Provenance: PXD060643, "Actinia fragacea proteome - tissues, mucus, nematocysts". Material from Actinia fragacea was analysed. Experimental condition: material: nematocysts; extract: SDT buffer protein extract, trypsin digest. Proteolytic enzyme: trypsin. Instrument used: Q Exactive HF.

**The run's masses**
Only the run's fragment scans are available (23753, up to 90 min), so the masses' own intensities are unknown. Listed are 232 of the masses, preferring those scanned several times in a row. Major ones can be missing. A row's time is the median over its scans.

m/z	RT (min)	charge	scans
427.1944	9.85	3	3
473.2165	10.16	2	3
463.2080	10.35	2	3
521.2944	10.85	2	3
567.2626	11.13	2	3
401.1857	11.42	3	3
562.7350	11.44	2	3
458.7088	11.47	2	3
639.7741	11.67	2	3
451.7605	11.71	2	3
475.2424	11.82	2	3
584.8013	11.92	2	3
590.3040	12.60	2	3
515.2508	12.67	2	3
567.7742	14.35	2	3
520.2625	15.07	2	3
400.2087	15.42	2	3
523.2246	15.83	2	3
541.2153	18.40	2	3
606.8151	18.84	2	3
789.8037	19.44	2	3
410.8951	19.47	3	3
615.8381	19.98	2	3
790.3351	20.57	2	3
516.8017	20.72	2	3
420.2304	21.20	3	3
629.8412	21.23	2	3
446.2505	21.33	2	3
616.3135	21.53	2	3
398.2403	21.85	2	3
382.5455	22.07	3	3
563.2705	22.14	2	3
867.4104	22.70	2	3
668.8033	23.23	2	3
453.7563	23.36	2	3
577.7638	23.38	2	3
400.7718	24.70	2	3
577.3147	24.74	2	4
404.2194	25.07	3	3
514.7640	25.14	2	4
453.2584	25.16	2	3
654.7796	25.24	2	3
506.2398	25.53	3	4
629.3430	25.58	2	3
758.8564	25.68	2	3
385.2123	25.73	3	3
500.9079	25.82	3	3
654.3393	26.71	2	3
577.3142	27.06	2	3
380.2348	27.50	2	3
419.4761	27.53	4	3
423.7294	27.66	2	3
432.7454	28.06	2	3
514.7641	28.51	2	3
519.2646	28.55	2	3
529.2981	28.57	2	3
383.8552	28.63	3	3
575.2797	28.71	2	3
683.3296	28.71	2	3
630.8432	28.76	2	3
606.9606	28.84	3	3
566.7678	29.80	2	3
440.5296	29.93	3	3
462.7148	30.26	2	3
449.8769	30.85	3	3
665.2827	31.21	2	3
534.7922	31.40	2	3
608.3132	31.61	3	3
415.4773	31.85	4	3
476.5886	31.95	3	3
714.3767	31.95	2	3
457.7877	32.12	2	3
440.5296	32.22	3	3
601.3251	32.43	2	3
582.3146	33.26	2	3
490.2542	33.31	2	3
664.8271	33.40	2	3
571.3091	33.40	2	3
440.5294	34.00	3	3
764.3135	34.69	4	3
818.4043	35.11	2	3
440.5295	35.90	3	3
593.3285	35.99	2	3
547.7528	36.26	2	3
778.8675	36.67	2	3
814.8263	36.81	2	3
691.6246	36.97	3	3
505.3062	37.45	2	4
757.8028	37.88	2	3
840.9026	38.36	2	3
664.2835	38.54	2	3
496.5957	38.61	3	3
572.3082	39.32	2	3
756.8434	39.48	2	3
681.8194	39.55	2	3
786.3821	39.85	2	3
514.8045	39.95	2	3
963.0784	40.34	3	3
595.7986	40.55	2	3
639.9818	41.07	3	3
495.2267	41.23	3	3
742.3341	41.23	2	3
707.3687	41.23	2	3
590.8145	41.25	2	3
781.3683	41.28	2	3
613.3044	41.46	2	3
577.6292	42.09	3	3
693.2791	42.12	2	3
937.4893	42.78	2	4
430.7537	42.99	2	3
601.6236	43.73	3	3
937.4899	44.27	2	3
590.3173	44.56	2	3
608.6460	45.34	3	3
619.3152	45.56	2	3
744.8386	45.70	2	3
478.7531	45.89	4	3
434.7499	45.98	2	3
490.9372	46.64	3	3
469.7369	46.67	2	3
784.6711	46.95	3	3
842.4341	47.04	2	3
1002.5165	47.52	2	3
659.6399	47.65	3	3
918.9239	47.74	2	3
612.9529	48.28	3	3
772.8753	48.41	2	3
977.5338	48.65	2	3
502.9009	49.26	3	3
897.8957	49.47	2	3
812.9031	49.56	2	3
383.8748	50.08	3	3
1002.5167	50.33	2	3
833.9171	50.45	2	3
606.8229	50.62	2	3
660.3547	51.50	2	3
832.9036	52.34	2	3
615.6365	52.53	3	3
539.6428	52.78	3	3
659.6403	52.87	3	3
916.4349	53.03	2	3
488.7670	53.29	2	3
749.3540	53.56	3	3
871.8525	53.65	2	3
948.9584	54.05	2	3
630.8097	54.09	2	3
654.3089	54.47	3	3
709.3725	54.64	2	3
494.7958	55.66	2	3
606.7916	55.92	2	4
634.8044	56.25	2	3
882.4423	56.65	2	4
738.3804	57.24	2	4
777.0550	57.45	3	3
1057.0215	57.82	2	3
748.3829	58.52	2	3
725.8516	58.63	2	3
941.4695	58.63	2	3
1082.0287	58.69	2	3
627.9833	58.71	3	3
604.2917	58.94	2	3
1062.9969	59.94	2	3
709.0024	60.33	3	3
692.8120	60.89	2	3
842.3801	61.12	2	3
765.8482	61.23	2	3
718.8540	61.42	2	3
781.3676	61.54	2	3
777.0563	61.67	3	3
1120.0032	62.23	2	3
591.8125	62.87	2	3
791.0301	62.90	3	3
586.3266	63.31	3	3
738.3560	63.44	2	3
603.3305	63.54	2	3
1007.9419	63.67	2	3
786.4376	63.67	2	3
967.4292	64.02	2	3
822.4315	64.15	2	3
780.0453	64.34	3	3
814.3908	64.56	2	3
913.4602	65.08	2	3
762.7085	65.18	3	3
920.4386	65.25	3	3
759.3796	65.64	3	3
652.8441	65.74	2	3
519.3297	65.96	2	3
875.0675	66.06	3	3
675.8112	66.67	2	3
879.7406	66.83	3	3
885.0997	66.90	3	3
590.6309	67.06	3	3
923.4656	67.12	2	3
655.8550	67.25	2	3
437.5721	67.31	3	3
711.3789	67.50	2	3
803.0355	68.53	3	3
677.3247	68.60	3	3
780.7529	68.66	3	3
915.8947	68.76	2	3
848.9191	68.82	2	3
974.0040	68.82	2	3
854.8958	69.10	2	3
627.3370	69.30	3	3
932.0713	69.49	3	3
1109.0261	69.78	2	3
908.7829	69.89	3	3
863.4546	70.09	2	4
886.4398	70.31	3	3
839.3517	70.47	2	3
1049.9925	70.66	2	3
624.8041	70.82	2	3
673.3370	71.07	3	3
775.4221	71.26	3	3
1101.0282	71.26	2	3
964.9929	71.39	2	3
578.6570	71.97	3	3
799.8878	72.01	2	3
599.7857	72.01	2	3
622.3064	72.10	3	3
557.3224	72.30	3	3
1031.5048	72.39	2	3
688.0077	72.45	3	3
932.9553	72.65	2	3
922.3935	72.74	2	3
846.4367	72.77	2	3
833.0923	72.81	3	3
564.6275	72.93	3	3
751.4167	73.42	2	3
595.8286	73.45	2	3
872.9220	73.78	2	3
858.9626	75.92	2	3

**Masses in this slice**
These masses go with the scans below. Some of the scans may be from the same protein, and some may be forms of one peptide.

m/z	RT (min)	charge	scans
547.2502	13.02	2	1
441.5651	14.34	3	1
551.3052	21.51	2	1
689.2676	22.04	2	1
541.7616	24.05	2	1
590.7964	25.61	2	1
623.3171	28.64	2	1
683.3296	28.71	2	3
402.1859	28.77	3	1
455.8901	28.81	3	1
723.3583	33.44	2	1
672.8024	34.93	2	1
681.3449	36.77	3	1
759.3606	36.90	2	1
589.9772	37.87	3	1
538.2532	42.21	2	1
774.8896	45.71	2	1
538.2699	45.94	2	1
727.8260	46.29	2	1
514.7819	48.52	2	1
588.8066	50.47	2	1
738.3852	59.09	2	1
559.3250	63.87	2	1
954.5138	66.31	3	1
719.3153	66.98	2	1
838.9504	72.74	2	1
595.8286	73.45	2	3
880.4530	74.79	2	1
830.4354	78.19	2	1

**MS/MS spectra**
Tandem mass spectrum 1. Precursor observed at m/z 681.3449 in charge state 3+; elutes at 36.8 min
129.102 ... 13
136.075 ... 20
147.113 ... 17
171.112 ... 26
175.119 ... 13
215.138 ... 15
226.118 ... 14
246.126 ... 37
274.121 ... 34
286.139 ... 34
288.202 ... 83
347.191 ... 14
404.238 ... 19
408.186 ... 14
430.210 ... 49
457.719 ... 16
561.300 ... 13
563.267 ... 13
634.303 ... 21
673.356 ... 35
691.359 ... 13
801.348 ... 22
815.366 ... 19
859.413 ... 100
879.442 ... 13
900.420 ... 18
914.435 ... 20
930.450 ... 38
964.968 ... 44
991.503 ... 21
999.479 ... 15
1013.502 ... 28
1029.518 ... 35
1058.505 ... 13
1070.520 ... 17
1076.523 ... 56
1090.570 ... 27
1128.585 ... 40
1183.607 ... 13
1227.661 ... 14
Matches: {"IGDYGATHVVVAPQASEAEK": 0.99}
Identified fragments: 859.413 [y8], 430.210 [y8++], 964.968 [y19++], 1128.585 [y11], 930.450 [y9], 1029.518 [y10], 286.139 [b3], 1013.502 [b10], 171.112 [b2], 634.303 [y6], 914.435 [b9], 136.075 [imm(Y)], 815.366 [b8], 147.113 [y1], 457.719 [b9++], 226.118 [int(PQ)], 1227.661 [y12], 408.186 [b8++], 347.191 [y3], 129.102 [y1-H2O], 1183.607 [b12], 563.267 [y5]

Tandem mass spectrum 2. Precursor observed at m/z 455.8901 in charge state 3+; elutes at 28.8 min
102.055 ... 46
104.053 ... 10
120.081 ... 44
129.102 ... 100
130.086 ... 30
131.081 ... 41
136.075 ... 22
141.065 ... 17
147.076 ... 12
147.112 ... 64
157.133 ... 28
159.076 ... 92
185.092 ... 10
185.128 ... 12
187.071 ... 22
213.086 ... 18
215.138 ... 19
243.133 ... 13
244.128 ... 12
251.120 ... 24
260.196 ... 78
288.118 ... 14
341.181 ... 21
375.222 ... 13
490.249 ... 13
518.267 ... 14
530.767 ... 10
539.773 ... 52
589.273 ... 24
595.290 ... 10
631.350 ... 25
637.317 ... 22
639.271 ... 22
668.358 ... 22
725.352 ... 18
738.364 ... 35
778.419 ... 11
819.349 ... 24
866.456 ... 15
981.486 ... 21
Matches: {"TGEPDKTFDDLK": 0.99}
Identified fragments: 129.102 [y1-H2O], 159.076 [b2], 260.196 [y2], 147.112 [y1], 539.773 [y9++], 102.055 [imm(E)], 120.081 [imm(F)], 131.081 [a2], 738.364 [y6], 130.086 [y1-NH3], 187.071 [int(GE)], 637.317 [y5], 981.486 [y8], 341.181 [int(PDK)], 213.086 [int(PD)], 141.065 [b2-H2O], 866.456 [y7], 288.118 [b3], 490.249 [y4], 375.222 [y3], 244.128 [int(DK)], 185.092 [int(PD-CO)], 595.290 [y10-H2O++], 530.767 [y9-H2O++]

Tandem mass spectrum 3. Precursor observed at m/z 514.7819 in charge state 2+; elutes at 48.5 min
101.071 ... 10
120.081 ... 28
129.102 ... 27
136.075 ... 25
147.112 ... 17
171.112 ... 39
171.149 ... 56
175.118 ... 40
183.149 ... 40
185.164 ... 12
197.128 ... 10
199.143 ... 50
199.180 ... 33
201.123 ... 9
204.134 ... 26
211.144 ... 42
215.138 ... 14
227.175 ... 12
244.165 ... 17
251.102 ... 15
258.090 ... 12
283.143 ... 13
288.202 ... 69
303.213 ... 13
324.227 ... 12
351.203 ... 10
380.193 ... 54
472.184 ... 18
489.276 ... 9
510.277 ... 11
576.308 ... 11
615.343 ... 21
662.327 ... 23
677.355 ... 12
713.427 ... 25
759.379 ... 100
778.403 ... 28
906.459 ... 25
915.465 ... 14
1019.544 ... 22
Matches: {"IGVPC[Carbamidomethyl]VDLR": 0.99}
Identified fragments: 759.379 [y6], 288.202 [y2], 380.193 [y6++], 175.118 [y1], 171.112 [b2], 662.327 [y5], 472.184 [int(PC[Carbamidomethyl]VD)], 915.465 [y8]

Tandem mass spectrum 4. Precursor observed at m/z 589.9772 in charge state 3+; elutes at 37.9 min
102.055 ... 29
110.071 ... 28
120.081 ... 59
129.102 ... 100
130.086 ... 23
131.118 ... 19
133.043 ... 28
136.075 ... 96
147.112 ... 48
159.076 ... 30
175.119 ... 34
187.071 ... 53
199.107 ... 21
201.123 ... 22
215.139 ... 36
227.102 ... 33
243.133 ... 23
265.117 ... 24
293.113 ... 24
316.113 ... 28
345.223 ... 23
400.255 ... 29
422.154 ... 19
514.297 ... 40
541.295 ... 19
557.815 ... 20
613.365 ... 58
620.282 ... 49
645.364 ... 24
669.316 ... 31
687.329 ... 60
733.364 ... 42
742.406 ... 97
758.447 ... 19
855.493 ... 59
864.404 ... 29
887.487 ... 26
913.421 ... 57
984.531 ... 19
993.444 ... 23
Matches: {"DGKIEGSPEIEVNGPVK": 0.99}
Identified fragments: 129.102 [y1-H2O], 742.406 [y7], 687.329 [b7], 855.493 [y8], 613.365 [y6], 913.421 [b9], 147.112 [y1], 514.297 [y5], 669.316 [b7-H2O], 102.055 [imm(E)], 400.255 [y4], 130.086 [y1-NH3], 199.107 [b4-NH3++], 541.295 [y10++], 984.531 [y9]
Further peaks fit a co-eluting peptide: YEELQITAGR [z=2] - 175.119 [y1], 293.113 [b2], 422.154 [b3], 645.364 [y6], 758.447 [y7], 887.487 [y8]

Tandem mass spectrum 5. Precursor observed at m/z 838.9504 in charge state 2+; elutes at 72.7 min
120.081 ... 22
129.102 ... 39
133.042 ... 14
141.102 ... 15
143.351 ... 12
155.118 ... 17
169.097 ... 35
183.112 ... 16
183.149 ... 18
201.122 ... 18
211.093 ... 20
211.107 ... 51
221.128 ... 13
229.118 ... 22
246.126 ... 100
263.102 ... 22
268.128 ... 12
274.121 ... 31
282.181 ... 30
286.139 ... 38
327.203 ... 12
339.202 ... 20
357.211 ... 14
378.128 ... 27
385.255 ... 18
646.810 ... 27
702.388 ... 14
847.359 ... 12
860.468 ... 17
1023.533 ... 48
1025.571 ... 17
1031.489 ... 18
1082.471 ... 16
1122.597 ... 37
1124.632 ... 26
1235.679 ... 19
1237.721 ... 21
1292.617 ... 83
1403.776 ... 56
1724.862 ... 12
Matches: {"C[Carbamidomethyl]LPALVYTQEELLK": 0.90}
Identified fragments: 246.126 [a2], 1403.776 [y12], 1023.533 [y8], 129.102 [y1-H2O], 1122.597 [y9], 274.121 [b2], 282.181 [int(LPA)], 1235.679 [y10], 860.468 [y7], 133.042 [a1], 702.388 [y12++]

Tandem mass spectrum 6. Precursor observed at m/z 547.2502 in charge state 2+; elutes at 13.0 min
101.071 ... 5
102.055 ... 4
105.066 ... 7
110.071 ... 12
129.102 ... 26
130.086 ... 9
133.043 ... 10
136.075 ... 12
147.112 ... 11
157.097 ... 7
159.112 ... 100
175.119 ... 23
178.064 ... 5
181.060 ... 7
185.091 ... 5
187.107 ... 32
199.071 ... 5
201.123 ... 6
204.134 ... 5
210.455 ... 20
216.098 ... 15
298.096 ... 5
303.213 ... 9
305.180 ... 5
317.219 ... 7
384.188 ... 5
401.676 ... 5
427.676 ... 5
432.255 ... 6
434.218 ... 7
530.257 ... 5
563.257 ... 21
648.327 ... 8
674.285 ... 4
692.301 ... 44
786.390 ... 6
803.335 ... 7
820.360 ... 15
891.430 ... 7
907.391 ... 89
Matches: {"SVSQEEC[Carbamidomethyl]VR": 0.99}
Identified fragments: 159.112 [a2], 907.391 [y7], 692.301 [y5], 187.107 [b2], 175.119 [y1], 563.257 [y4], 216.098 [int(SQ)], 820.360 [y6], 133.043 [imm(C(cam))], 803.335 [y6-NH3], 434.218 [y3], 401.676 [y6-H2O++], 101.071 [imm(Q)], 384.188 [b4-H2O], 102.055 [imm(E)], 674.285 [y5-H2O]

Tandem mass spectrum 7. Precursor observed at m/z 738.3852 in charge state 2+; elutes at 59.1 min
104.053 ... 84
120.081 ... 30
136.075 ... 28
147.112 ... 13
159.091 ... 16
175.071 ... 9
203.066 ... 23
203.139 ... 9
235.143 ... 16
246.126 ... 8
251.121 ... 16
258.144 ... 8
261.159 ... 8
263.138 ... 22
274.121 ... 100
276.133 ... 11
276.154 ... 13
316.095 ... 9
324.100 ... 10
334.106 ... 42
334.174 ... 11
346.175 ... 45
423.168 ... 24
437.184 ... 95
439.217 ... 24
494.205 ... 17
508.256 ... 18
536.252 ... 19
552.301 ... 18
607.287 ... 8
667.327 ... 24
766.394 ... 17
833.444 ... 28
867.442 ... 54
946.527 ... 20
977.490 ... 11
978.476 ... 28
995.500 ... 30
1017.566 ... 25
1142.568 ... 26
Matches: {"EAAWAISNLTVSGR as its M+1 isotope": 0.60, "NTEGRATVRAC[Carbamidomethyl]IK": 0.05}
Identified fragments, taking the likeliest candidate: 833.444 [y8], 1017.566 [y10], 946.527 [y9], 159.091 [imm(W)]

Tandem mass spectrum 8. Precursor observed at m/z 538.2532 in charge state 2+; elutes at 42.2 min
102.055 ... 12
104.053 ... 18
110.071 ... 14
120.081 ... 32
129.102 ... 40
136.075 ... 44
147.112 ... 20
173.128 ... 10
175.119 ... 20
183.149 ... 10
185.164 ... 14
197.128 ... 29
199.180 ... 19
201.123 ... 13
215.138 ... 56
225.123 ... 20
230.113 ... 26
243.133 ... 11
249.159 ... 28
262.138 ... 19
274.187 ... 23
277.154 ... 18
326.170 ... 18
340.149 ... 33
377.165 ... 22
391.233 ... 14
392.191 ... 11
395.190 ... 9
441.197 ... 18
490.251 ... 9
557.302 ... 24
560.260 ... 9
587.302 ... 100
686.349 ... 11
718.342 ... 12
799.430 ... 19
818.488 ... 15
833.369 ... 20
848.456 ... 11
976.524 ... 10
Matches: {"ELDMPLDDK": 0.99}
Identified fragments: 587.302 [y5], 215.138 [a2], 129.102 [y1-H2O], 340.149 [b3-H2O], 377.165 [y3], 833.369 [y7], 225.123 [b2-H2O], 147.112 [y1], 262.138 [y2], 326.170 [int(PLD)], 441.197 [int(PLDD)], 104.053 [imm(M)], 718.342 [y6], 102.055 [a1], 243.133 [b2], 490.251 [y4]

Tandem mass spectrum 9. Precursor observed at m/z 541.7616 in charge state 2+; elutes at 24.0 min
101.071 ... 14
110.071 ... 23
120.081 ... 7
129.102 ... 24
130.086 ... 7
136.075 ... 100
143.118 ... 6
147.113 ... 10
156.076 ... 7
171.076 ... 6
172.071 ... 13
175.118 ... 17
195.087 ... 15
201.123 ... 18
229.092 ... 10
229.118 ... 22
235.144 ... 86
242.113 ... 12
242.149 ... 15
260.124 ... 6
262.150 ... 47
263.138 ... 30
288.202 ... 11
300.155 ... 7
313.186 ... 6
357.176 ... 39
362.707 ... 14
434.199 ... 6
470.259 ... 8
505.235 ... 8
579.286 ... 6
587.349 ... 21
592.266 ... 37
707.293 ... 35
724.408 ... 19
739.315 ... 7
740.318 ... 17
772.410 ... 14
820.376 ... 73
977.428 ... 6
Matches: {"YVLDSAGDSR": 0.99}
Identified fragments: 136.075 [imm(Y)], 235.144 [a2], 820.376 [y8], 262.150 [y2], 592.266 [y6], 707.293 [y7], 263.138 [b2], 229.118 [int(LD)], 201.123 [int(LD-CO)], 175.118 [y1], 505.235 [y5], 434.199 [y4]

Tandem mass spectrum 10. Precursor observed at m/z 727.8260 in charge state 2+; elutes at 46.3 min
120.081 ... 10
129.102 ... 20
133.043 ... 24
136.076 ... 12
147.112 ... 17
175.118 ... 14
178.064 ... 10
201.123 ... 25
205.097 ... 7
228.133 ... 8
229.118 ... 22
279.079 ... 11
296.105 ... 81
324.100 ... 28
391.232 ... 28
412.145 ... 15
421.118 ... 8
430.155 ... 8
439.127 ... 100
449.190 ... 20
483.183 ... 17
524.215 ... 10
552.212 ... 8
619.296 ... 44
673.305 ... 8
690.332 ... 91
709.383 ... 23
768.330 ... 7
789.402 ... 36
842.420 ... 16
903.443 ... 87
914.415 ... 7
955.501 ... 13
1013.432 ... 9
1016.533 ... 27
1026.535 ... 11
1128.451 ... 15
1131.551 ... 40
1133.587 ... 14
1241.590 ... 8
Matches: {"C[Carbamidomethyl]YDINVAGINC[Carbamidomethyl]R": 0.90}
Identified fragments: 439.127 [b3], 690.332 [y6], 903.443 [y8], 296.105 [a2], 619.296 [y5], 1131.551 [y10], 789.402 [y7], 324.100 [b2], 1016.533 [y9], 201.123 [int(DI-CO)], 133.043 [a1], 229.118 [int(DI)], 449.190 [y3], 175.118 [y1], 136.076 [imm(Y)], 524.215 [a4], 228.133 [int(IN)], 673.305 [y6-NH3], 552.212 [b4], 421.118 [b3-H2O]

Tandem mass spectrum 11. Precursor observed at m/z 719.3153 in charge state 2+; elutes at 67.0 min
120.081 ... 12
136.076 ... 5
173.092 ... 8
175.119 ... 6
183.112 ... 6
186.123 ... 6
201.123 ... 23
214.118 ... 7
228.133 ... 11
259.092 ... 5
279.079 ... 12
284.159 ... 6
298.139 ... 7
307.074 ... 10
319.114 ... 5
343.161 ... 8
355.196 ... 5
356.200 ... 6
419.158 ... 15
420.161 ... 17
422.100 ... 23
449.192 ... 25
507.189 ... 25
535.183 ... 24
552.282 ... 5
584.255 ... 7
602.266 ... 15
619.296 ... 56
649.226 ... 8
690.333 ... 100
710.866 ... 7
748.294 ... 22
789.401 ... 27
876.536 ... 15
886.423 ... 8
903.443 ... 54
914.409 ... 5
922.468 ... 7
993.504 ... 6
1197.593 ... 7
Compared with scan 10, the neutral mass is about 17.02 Da lighter. Shared peaks include scan 10's y1, y3, y5, y6, y7 and y8. Shifted by that mass: scan 10's b2 to 307.074, b3 to 422.100, b4 to 535.183.
Matches: {"C[Pyro-carbamidomethyl]YDINVAGINC[Carbamidomethyl]R": 0.75}
Identified fragments: 690.333 [y6], 619.296 [y5], 903.443 [y8], 789.401 [y7], 507.189 [a4], 449.192 [y3], 535.183 [b4], 422.100 [b3], 748.294 [b6], 602.266 [y5-NH3], 279.079 [a2], 228.133 [int(IN)], 307.074 [b2], 649.226 [b5], 343.161 [int(DIN)], 886.423 [y8-NH3], 214.118 [int(NV)], 175.119 [y1], 186.123 [int(NV-CO)], 136.076 [imm(Y)]

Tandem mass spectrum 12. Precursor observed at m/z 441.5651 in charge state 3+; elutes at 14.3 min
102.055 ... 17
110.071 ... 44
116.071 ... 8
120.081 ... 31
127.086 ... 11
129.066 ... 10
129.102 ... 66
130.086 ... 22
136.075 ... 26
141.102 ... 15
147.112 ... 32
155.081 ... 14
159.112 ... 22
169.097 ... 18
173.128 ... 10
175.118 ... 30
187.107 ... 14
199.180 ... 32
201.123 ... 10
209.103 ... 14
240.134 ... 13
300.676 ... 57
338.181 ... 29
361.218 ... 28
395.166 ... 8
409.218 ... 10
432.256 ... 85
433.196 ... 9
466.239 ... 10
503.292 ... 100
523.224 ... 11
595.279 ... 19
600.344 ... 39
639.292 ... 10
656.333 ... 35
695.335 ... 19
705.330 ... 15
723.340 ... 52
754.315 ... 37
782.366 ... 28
Matches: {"TVHAGEAGPAASVR": 0.99}
Identified fragments: 503.292 [y5], 432.256 [y4], 300.676 [y6++], 723.340 [b8], 110.071 [imm(H)], 600.344 [y6], 175.118 [y1], 338.181 [b3], 361.218 [y3], 159.112 [int(SV-CO)], 595.279 [b6], 169.097 [int(PA)], 102.055 [imm(E)], 141.102 [int(PA-CO)], 705.330 [b8-H2O], 209.103 [int(HA)], 187.107 [int(SV)], 155.081 [int(GP)], 240.134 [int(PAA)], 127.086 [int(GP-CO)], 409.218 [b4], 173.128 [a2], 201.123 [b2], 129.066 [int(AG)], 466.239 [b5], 395.166 [int(HAGE)]

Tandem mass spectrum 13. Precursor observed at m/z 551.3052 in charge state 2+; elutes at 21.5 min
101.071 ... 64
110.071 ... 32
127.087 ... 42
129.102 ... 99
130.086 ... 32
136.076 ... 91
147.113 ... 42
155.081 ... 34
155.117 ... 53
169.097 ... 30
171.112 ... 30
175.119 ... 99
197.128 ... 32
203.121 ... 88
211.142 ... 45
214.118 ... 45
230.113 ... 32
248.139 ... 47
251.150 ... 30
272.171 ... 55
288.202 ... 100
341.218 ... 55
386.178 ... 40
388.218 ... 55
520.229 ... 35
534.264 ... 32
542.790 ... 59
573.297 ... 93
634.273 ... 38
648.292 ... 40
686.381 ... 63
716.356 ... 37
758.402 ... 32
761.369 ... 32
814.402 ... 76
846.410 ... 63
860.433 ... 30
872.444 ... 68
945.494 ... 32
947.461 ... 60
Matches: {"RNDVTVELR": 0.65}
Identified fragments: 288.202 [y2], 175.119 [y1], 814.402 [b7], 542.790 [parent-NH3++], 386.178 [b3], 945.494 [y8]

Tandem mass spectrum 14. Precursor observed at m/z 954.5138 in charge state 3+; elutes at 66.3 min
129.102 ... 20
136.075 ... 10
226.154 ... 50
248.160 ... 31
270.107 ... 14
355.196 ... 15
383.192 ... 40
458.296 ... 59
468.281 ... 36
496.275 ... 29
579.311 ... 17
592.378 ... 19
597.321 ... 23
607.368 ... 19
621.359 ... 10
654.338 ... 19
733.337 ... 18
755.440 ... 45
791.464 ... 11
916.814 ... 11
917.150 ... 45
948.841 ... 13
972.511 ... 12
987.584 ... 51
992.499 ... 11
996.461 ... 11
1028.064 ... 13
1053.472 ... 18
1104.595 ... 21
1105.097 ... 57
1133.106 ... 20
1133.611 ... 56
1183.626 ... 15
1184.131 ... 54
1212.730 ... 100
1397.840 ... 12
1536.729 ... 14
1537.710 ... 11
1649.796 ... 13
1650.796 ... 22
Matches: {"LPDGITGPGPSSEQEAIPKPVGLYPLTK": 0.90}
Identified fragments: 1212.730 [y11], 458.296 [y4], 987.584 [y9], 226.154 [int(PK)], 383.192 [b4], 468.281 [a5], 248.160 [y2], 496.275 [b5], 597.321 [b6], 1650.796 [b17 M+1], 1104.595 [y21++], 129.102 [y1-H2O], 1133.106 [y22++], 592.378 [int(PKPVGL)], 654.338 [b7], 579.311 [b6-H2O], 355.196 [a4], 1183.626 [y23++], 270.107 [int(PDG)], 1649.796 [b17], 948.841 [parent-NH3+++], 916.814 [y27+++], 992.499 [b11], 791.464 [y7], 621.359 [y5], 136.075 [imm(Y)]

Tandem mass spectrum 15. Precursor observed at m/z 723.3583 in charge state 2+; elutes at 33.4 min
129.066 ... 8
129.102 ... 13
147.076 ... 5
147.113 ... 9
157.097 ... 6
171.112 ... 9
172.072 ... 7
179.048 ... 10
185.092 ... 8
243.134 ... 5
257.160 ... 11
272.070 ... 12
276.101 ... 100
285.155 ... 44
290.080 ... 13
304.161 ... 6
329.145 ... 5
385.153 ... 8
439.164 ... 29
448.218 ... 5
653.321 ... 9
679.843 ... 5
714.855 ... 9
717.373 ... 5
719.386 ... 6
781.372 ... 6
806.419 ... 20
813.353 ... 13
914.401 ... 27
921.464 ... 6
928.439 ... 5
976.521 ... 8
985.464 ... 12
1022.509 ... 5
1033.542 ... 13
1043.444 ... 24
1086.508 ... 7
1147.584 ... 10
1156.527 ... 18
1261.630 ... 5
Matches: {"SPNNGGISC[Carbamidomethyl]AIVTR": 0.90}
Identified fragments: 806.419 [y7], 1033.542 [y10], 1147.584 [y11], 976.521 [y9], 185.092 [b2], 157.097 [a2], 719.386 [y6], 1261.630 [y12], 679.843 [y13++]

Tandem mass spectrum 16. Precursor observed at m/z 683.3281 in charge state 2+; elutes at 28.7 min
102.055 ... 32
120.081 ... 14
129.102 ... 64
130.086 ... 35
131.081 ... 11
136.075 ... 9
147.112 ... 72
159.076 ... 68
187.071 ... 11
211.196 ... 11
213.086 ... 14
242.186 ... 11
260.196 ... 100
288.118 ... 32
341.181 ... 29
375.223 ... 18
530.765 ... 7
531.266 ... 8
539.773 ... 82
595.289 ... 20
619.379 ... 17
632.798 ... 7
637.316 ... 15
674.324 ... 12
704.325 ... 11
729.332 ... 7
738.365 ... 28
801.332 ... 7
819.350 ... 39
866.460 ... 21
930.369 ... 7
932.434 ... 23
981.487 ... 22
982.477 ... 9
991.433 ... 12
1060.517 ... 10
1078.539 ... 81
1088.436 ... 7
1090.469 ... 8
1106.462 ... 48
Same neutral mass as scan 2, in a different charge state and at about the same time. Shared peaks include scan 2's y1, y2, y3, y5, y6, y7, y8 and y9++.
Matches: {"TGEPDKTFDDLK": 0.99}
Identified fragments: 260.196 [y2], 539.773 [y9++], 1078.539 [y9], 147.112 [y1], 159.076 [b2], 129.102 [y1-H2O], 1106.462 [b10], 130.086 [y1-NH3], 102.055 [imm(E)], 288.118 [b3], 341.181 [int(PDK)], 738.365 [y6], 981.487 [y8], 866.460 [y7], 595.289 [y10-H2O++], 375.223 [y3], 637.316 [y5], 120.081 [imm(F)], 213.086 [int(PD)], 674.324 [parent-H2O++], 991.433 [b9], 704.325 [int(PDKTFD)], 187.071 [int(GE)], 242.186 [y2-H2O], 131.081 [a2], 531.266 [y9-H2O++ M+1], 530.765 [y9-H2O++]

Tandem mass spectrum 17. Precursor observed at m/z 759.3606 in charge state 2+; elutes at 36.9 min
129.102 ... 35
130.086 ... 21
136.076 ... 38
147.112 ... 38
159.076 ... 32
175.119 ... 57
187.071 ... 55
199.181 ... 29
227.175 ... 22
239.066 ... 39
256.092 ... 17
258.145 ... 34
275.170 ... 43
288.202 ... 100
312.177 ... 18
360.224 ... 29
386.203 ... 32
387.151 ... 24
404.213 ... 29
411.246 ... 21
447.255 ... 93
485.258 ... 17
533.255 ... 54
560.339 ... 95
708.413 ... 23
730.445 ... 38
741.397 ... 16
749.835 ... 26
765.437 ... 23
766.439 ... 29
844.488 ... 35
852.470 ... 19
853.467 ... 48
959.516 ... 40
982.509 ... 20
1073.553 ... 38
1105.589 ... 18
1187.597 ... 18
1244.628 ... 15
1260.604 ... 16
Matches: {"DASGNNDNGILSNVK": 0.99}
Identified fragments: 560.339 [y5], 447.255 [y4], 187.071 [b2], 959.516 [y9], 147.112 [y1], 730.445 [y7], 1073.553 [y10], 129.102 [y1-H2O], 844.488 [y8], 159.076 [a2], 360.224 [y3], 199.181 [int(IL-CO)], 227.175 [int(IL)], 130.086 [y1-NH3], 1187.597 [y11], 256.092 [b3-H2O], 1244.628 [y12]

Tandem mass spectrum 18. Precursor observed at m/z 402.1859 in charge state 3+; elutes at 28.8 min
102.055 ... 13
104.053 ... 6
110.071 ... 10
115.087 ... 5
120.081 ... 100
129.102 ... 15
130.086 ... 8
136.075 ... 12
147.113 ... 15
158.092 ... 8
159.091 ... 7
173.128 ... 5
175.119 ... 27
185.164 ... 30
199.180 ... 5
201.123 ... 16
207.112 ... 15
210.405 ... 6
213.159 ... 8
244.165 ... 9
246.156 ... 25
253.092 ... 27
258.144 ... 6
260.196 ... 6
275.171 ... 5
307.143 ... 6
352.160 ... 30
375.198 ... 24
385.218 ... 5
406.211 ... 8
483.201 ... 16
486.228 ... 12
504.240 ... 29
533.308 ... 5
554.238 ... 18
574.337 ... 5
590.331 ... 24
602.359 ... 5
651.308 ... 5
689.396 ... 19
Matches: {"DHVMAFEEAR": 0.99}
Identified fragments: 120.081 [imm(F)], 352.160 [b3], 504.240 [y4], 253.092 [b2], 175.119 [y1], 246.156 [y2], 375.198 [y3], 554.238 [b5], 483.201 [b4], 102.055 [imm(E)], 486.228 [y4-H2O], 110.071 [imm(H)], 158.092 [y1-NH3], 104.053 [imm(M)], 651.308 [y5]

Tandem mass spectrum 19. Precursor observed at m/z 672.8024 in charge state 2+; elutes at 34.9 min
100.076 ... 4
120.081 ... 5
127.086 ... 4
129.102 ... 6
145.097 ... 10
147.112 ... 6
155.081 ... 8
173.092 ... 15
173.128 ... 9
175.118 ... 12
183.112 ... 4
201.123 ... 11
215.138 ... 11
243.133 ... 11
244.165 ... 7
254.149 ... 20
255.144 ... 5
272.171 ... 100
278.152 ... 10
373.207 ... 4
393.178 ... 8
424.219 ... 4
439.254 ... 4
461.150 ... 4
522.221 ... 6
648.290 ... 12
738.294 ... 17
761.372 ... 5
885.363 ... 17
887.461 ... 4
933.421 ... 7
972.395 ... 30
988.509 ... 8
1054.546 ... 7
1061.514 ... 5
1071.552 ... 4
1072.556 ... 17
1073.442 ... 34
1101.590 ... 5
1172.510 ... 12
Matches: {"ATVTSFSEEDMK": 0.99}
Identified fragments: 1073.442 [y9], 972.395 [y8], 254.149 [b3-H2O], 738.294 [y6], 885.363 [y7], 173.092 [b2], 1172.510 [y10], 201.123 [int(TV)], 145.097 [a2], 278.152 [y2], 173.128 [int(TV-CO)], 393.178 [y3], 155.081 [b2-H2O], 244.165 [a3], 522.221 [y4], 129.102 [y1-H2O], 147.112 [y1], 120.081 [imm(F)], 183.112 [int(TV-H2O)], 373.207 [b4], 461.150 [int(SEED)]

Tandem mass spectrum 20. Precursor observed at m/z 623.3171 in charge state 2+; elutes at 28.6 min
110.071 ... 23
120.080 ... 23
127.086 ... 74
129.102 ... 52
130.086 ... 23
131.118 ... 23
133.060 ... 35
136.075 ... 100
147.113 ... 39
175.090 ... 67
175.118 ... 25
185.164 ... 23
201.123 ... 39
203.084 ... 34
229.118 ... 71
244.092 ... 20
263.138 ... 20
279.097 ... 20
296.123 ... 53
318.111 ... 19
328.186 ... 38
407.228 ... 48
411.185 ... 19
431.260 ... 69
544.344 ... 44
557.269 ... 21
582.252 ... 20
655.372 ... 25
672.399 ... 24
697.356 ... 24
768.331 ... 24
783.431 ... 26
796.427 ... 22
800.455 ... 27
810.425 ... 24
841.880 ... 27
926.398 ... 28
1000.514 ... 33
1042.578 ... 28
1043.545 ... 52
Matches: {"AMDQQQIGNLK": 0.99}
Identified fragments: 431.260 [y4], 175.090 [a2], 1043.545 [y9], 129.102 [y1-H2O], 544.344 [y5], 147.113 [y1], 203.084 [b2], 800.455 [y7], 783.431 [y7-NH3], 655.372 [y6-NH3], 672.399 [y6], 130.086 [y1-NH3], 318.111 [b3]

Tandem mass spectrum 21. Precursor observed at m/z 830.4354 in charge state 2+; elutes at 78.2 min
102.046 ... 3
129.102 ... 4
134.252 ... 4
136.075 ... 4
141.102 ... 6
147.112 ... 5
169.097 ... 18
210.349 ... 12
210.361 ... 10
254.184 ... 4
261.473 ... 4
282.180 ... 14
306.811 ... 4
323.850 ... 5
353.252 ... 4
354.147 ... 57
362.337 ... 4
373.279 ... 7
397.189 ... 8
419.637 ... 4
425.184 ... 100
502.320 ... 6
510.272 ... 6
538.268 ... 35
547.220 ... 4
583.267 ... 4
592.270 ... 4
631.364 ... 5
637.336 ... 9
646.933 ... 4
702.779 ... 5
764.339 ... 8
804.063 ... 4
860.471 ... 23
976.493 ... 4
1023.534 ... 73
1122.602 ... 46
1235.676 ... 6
Against scan 5, the neutral mass is about 17.03 Da lighter. Shared peaks include scan 5's y7, y8, y9 and y10.
Matches: {"C[Pyro-carbamidomethyl]LPALVYTQEELLK": 0.70}
Identified fragments: 425.184 [b4], 1023.534 [y8], 354.147 [b3], 1122.602 [y9], 538.268 [b5], 860.471 [y7], 169.097 [int(PA)], 282.180 [int(LPA)], 637.336 [b6], 397.189 [a4], 373.279 [y3], 141.102 [int(PA-CO)], 510.272 [a5], 1235.676 [y10], 502.320 [y4], 631.364 [y5], 147.112 [y1], 129.102 [y1-H2O], 136.075 [imm(Y)]

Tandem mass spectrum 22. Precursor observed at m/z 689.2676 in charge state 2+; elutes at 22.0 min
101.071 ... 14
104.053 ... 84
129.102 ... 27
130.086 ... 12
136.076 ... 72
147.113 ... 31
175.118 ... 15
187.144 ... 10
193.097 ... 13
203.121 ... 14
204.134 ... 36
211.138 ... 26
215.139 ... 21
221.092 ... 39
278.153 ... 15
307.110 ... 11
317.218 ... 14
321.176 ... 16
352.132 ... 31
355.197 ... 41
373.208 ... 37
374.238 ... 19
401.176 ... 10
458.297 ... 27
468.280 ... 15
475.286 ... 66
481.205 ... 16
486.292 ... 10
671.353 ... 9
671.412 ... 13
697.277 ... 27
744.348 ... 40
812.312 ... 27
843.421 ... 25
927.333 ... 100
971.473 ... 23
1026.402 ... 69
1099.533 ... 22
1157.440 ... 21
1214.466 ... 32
Matches: {"YGMVDDSEC[Carbamidomethyl]SSK": 0.99}
Identified fragments: 927.333 [y8], 104.053 [imm(M)], 136.076 [imm(Y)], 1026.402 [y9], 221.092 [b2], 1214.466 [y11], 147.113 [y1], 352.132 [b3], 812.312 [y7], 129.102 [y1-H2O], 697.277 [y6], 1157.440 [y10], 321.176 [y3], 481.205 [y4], 193.097 [a2], 130.086 [y1-NH3]

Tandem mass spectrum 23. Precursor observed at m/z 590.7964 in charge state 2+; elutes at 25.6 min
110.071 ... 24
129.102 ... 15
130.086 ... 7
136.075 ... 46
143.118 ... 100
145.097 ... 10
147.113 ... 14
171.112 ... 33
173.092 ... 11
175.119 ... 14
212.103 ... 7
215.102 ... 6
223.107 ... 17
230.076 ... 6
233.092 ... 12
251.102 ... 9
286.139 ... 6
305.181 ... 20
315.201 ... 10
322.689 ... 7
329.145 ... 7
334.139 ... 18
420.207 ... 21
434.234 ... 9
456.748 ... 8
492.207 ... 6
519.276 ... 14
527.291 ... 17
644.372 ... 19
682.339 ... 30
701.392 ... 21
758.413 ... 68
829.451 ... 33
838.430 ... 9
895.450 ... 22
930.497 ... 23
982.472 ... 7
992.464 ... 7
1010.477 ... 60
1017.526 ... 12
Matches: {"AVDGGVYVDGTK": 0.99}
Identified fragments: 143.118 [a2], 1010.477 [y10], 136.075 [imm(Y)], 171.112 [b2], 682.339 [y6], 895.450 [y9], 420.207 [y4], 305.181 [y3], 129.102 [y1-H2O], 147.113 [y1], 519.276 [y5], 838.430 [y8], 992.464 [y10-H2O], 130.086 [y1-NH3], 329.145 [int(VDGG)], 230.076 [int(DGG)], 215.102 [int(VD)], 286.139 [b3]

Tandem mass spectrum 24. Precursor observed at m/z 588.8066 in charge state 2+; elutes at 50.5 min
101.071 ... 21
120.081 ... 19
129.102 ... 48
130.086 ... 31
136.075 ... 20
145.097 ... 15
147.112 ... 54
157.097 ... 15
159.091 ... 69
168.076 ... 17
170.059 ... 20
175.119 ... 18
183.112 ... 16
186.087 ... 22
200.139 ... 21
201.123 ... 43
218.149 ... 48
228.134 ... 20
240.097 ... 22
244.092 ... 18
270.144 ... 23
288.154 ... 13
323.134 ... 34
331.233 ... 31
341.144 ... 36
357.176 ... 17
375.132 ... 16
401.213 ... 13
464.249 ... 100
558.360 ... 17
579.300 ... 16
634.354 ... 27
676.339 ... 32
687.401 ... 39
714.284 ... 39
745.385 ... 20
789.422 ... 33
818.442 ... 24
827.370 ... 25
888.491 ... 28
Matches: {"EVWQGIPGYK": 0.90}
Identified fragments: 464.249 [y4], 159.091 [imm(W)], 147.112 [y1], 129.102 [y1-H2O], 201.123 [a2], 130.086 [y1-NH3], 634.354 [y6], 101.071 [imm(Q)], 745.385 [y7-NH3], 136.075 [imm(Y)]

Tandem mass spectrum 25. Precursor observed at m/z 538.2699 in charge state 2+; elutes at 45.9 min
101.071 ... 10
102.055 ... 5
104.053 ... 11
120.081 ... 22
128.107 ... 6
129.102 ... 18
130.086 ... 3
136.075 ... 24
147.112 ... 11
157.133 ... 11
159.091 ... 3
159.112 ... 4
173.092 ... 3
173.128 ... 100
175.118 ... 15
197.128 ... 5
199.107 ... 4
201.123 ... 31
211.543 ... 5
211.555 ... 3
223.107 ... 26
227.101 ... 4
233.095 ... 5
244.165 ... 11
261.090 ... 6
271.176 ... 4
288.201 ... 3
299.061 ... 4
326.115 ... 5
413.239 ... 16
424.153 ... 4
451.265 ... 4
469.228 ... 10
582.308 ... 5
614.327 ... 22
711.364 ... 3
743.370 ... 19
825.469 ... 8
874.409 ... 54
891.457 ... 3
Matches: {"TVMEYYLR as its M+1 isotope": 0.99}
Identified fragments: 173.128 [a2], 874.409 [y6], 201.123 [b2], 136.075 [imm(Y)], 614.327 [y4], 743.370 [y5], 175.118 [y1], 104.053 [imm(M)], 261.090 [int(ME)], 233.095 [int(ME-CO)], 102.055 [imm(E)], 424.153 [int(MEY)], 451.265 [y3], 271.176 [y2-NH3], 288.201 [y2]

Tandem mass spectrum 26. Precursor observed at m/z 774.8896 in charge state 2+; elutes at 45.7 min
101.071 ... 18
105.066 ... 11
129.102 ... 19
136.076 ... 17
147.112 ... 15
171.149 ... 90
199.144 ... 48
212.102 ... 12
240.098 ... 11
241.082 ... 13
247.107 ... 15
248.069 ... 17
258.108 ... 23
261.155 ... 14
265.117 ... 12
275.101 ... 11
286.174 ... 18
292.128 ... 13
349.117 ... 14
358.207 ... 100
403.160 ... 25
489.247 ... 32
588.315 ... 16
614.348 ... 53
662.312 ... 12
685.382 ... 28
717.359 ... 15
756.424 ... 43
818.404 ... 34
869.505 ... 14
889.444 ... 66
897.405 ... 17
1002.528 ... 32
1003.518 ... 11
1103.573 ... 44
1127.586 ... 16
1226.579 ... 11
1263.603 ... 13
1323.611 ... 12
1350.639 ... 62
Matches: {"VVSC[Carbamidomethyl]TLATEVMPNK": 0.99}
Identified fragments: 358.207 [y3], 171.149 [a2], 889.444 [y8], 1350.639 [y12], 199.144 [b2], 1103.573 [y10], 818.404 [y7], 489.247 [y4], 1002.528 [y9], 129.102 [y1-H2O], 286.174 [b3], 248.069 [int(SC[Carbamidomethyl])], 588.315 [y5], 717.359 [y6], 147.112 [y1], 261.155 [y2], 349.117 [int(SC[Carbamidomethyl]T)], 1263.603 [y11], 212.102 [int(PN)]

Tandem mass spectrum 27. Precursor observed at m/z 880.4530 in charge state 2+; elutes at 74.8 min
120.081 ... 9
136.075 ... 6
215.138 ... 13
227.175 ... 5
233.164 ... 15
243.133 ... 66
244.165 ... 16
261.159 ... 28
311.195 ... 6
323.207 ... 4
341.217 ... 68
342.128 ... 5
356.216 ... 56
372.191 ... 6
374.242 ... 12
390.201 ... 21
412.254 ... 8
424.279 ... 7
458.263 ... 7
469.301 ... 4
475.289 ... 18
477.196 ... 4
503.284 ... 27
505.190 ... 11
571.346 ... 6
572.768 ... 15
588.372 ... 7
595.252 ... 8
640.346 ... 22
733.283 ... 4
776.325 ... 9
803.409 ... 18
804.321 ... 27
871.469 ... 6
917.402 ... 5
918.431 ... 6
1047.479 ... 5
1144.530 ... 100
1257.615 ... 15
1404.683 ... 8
Matches: {"LELFLPEDYPMAPPK": 0.99}
Identified fragments: 1144.530 [y10], 341.217 [y3], 243.133 [b2], 356.216 [b3], 261.159 [int(LF)], 503.284 [b4], 640.346 [y6], 390.201 [int(ELF)], 475.289 [a4], 803.409 [y7], 244.165 [y2], 1257.615 [y11], 572.768 [y10++], 233.164 [int(LF-CO)], 215.138 [a2], 374.242 [int(LFL)], 505.190 [int(PEDY)], 120.081 [imm(F)], 1404.683 [y12], 412.254 [y4], 918.431 [y8], 136.075 [imm(Y)], 372.191 [int(ELF-H2O)], 1047.479 [y9], 342.128 [int(PED)], 323.207 [y3-H2O], 733.283 [int(PEDYPM)]

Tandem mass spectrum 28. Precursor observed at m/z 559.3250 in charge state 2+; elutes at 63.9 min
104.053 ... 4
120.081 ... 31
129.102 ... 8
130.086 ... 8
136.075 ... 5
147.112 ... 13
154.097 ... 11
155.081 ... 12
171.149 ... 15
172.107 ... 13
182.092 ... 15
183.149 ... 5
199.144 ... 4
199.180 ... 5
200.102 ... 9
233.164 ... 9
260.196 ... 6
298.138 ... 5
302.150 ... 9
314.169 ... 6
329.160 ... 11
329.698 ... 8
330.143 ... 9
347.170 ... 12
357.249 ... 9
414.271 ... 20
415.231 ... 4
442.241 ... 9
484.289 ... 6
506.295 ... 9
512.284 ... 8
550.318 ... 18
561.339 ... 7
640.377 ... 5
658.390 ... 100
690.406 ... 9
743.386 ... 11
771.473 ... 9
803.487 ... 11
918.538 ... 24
Matches: {"QAFIPFGPIK": 0.99}
Identified fragments: 658.390 [y6], 120.081 [imm(F)], 918.538 [y8], 414.271 [y4], 550.318 [parent-H2O++], 182.092 [b2-H2O], 172.107 [a2], 147.112 [y1], 347.170 [b3], 155.081 [int(GP)], 743.386 [b7-H2O], 329.160 [b3-H2O], 200.102 [b2], 442.241 [b4-H2O], 357.249 [y3], 302.150 [int(PFG)], 771.473 [y7], 330.143 [b3-NH3], 129.102 [y1-H2O], 512.284 [int(PFGPI)], 329.698 [y6++], 130.086 [y1-NH3], 561.339 [y5], 260.196 [y2], 415.231 [int(IPFG)]

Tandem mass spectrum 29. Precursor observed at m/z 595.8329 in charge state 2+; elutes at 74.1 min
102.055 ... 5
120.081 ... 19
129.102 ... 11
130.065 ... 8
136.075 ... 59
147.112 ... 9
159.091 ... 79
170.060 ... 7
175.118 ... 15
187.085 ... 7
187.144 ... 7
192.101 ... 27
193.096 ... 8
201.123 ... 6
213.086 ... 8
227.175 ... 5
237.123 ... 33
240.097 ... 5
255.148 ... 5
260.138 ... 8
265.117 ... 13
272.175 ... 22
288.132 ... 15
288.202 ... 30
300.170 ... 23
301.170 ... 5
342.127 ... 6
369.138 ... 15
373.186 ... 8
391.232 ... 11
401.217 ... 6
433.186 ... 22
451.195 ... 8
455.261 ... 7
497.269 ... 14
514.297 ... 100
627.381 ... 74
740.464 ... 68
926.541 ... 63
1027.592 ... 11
Matches: {"YTWLLPELR": 0.99}
Identified fragments: 514.297 [y4], 159.091 [imm(W)], 627.381 [y5], 740.464 [y6], 926.541 [y7], 136.075 [imm(Y)], 237.123 [a2], 288.202 [y2], 300.170 [int(WL)], 433.186 [b3-H2O], 272.175 [int(WL-CO)], 175.118 [y1], 288.132 [int(TW)], 497.269 [y4-NH3], 265.117 [b2], 1027.592 [y8], 451.195 [b3], 260.138 [int(TW-CO)], 455.261 [y7-NH3++], 401.217 [int(TWL)], 102.055 [imm(E)], 227.175 [int(LL)]

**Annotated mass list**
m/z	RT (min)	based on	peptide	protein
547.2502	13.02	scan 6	SVSQEEC[Carbamidomethyl]VR	Uncharacterized protein LOC116301037 (A0A6P8IGJ0)
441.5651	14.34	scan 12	TVHAGEAGPAASVR	Adenosine deaminase (A0A6P8HN78)
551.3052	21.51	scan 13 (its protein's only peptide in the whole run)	RNDVTVELR (uncertain)	Importin subunit alpha (A0A6P8H922), if the peptide is right (rests on one peptide)
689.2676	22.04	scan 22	YGMVDDSEC[Carbamidomethyl]SSK	Uncharacterized protein LOC116307204 isoform X1 (A0A6P8J5M8)
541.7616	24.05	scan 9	YVLDSAGDSR	Uncharacterized protein LOC116301037 (A0A6P8IGJ0)
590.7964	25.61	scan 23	AVDGGVYVDGTK	Uncharacterized protein LOC116301037 (A0A6P8IGJ0)
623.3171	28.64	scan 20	AMDQQQIGNLK	Uncharacterized protein LOC116301037 (A0A6P8IGJ0)
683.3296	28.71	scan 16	TGEPDKTFDDLK	Actin-depolymerizing factor 3-like (A0A6P8HLX2)
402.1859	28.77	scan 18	DHVMAFEEAR	Adenosine deaminase (A0A6P8HN78)
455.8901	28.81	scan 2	TGEPDKTFDDLK	Actin-depolymerizing factor 3-like (A0A6P8HLX2)
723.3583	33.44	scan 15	SPNNGGISC[Carbamidomethyl]AIVTR	Uncharacterized protein LOC116301037 (A0A6P8IGJ0)
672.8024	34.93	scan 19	ATVTSFSEEDMK	Uncharacterized protein LOC116307204 isoform X1 (A0A6P8J5M8)
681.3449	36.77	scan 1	IGDYGATHVVVAPQASEAEK	Uncharacterized protein LOC116307204 isoform X1 (A0A6P8J5M8)
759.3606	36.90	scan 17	DASGNNDNGILSNVK	Uncharacterized protein LOC116301037 (A0A6P8IGJ0)
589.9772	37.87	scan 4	DGKIEGSPEIEVNGPVK	Uncharacterized protein LOC116301037 (A0A6P8IGJ0)
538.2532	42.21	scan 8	ELDMPLDDK	Uncharacterized protein LOC116307204 isoform X1 (A0A6P8J5M8)
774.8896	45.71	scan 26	VVSC[Carbamidomethyl]TLATEVMPNK	Poly(U)-binding-splicing factor PUF60-like isoform X1 (A0A6P8JGD9)
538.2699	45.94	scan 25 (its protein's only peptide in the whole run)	TVMEYYLR as its M+1 isotope	Peptidase M20 domain-containing protein 2 (A0A6P8IWG2) (rests on one peptide)
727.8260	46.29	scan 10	C[Carbamidomethyl]YDINVAGINC[Carbamidomethyl]R	Uncharacterized protein LOC116307204 isoform X1 (A0A6P8J5M8)
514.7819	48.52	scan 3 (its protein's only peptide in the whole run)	IGVPC[Carbamidomethyl]VDLR	Glutamate carboxypeptidase 2-like (A0A6P8J6K6) (rests on one peptide)
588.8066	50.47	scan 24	EVWQGIPGYK	Uncharacterized protein LOC116301037 (A0A6P8IGJ0)
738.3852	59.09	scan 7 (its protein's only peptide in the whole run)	EAAWAISNLTVSGR as its M+1 isotope (uncertain)	Importin subunit alpha (A0A6P8H922), if the peptide is right (rests on one peptide)
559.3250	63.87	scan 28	QAFIPFGPIK	Poly(U)-binding-splicing factor PUF60-like isoform X1 (A0A6P8JGD9)
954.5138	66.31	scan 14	LPDGITGPGPSSEQEAIPKPVGLYPLTK	Uncharacterized protein LOC116301037 (A0A6P8IGJ0)
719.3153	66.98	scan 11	C[Pyro-carbamidomethyl]YDINVAGINC[Carbamidomethyl]R (uncertain)	Uncharacterized protein LOC116307204 isoform X1 (A0A6P8J5M8), if the peptide is right
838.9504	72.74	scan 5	C[Carbamidomethyl]LPALVYTQEELLK	Poly(U)-binding-splicing factor PUF60-like isoform X1 (A0A6P8JGD9)
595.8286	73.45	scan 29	YTWLLPELR	Uncharacterized protein LOC116301037 (A0A6P8IGJ0)
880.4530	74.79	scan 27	LELFLPEDYPMAPPK	Ubiquitin-conjugating enzyme E2 N (A0A6P8IHZ7)
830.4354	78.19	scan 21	C[Pyro-carbamidomethyl]LPALVYTQEELLK (uncertain)	Poly(U)-binding-splicing factor PUF60-like isoform X1 (A0A6P8JGD9), if the peptide is right

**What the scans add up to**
- Scans 1, 8, 10, 19 and 22: 5 peptides of Uncharacterized protein LOC116307204 isoform X1 (LOC116307204, A0A6P8J5M8, Actinia tenebrosa). These scans cover residues 228-236, 247-258, 653-664, 809-820 and 1280-1299 of its 1364 residues. Scan 11 may belong here too.
- Scans 4, 6, 9, 14, 15, 17, 20, 23, 24 and 29: 10 peptides of Uncharacterized protein LOC116301037 (LOC116301037, A0A6P8IGJ0, Actinia tenebrosa). These scans cover residues 1590-1603, 1750-1759, 1880-1917, 2266-2275, 2420-2447, 2453-2467, 2628-2638 and 2812-2820 of its 3003 residues.
- Scans 5, 26 and 28: 3 peptides of Poly(U)-binding-splicing factor PUF60-like isoform X1 (LOC116308966, A0A6P8JGD9, Actinia tenebrosa). These scans cover residues 96-109, 170-179 and 275-288 of its 614 residues. Scan 21 may belong here too.
- Scans 12 and 18: 2 peptides of Adenosine deaminase (LOC116293184, A0A6P8HN78, Actinia tenebrosa). These scans cover residues 232-241 and 248-261 of its 402 residues.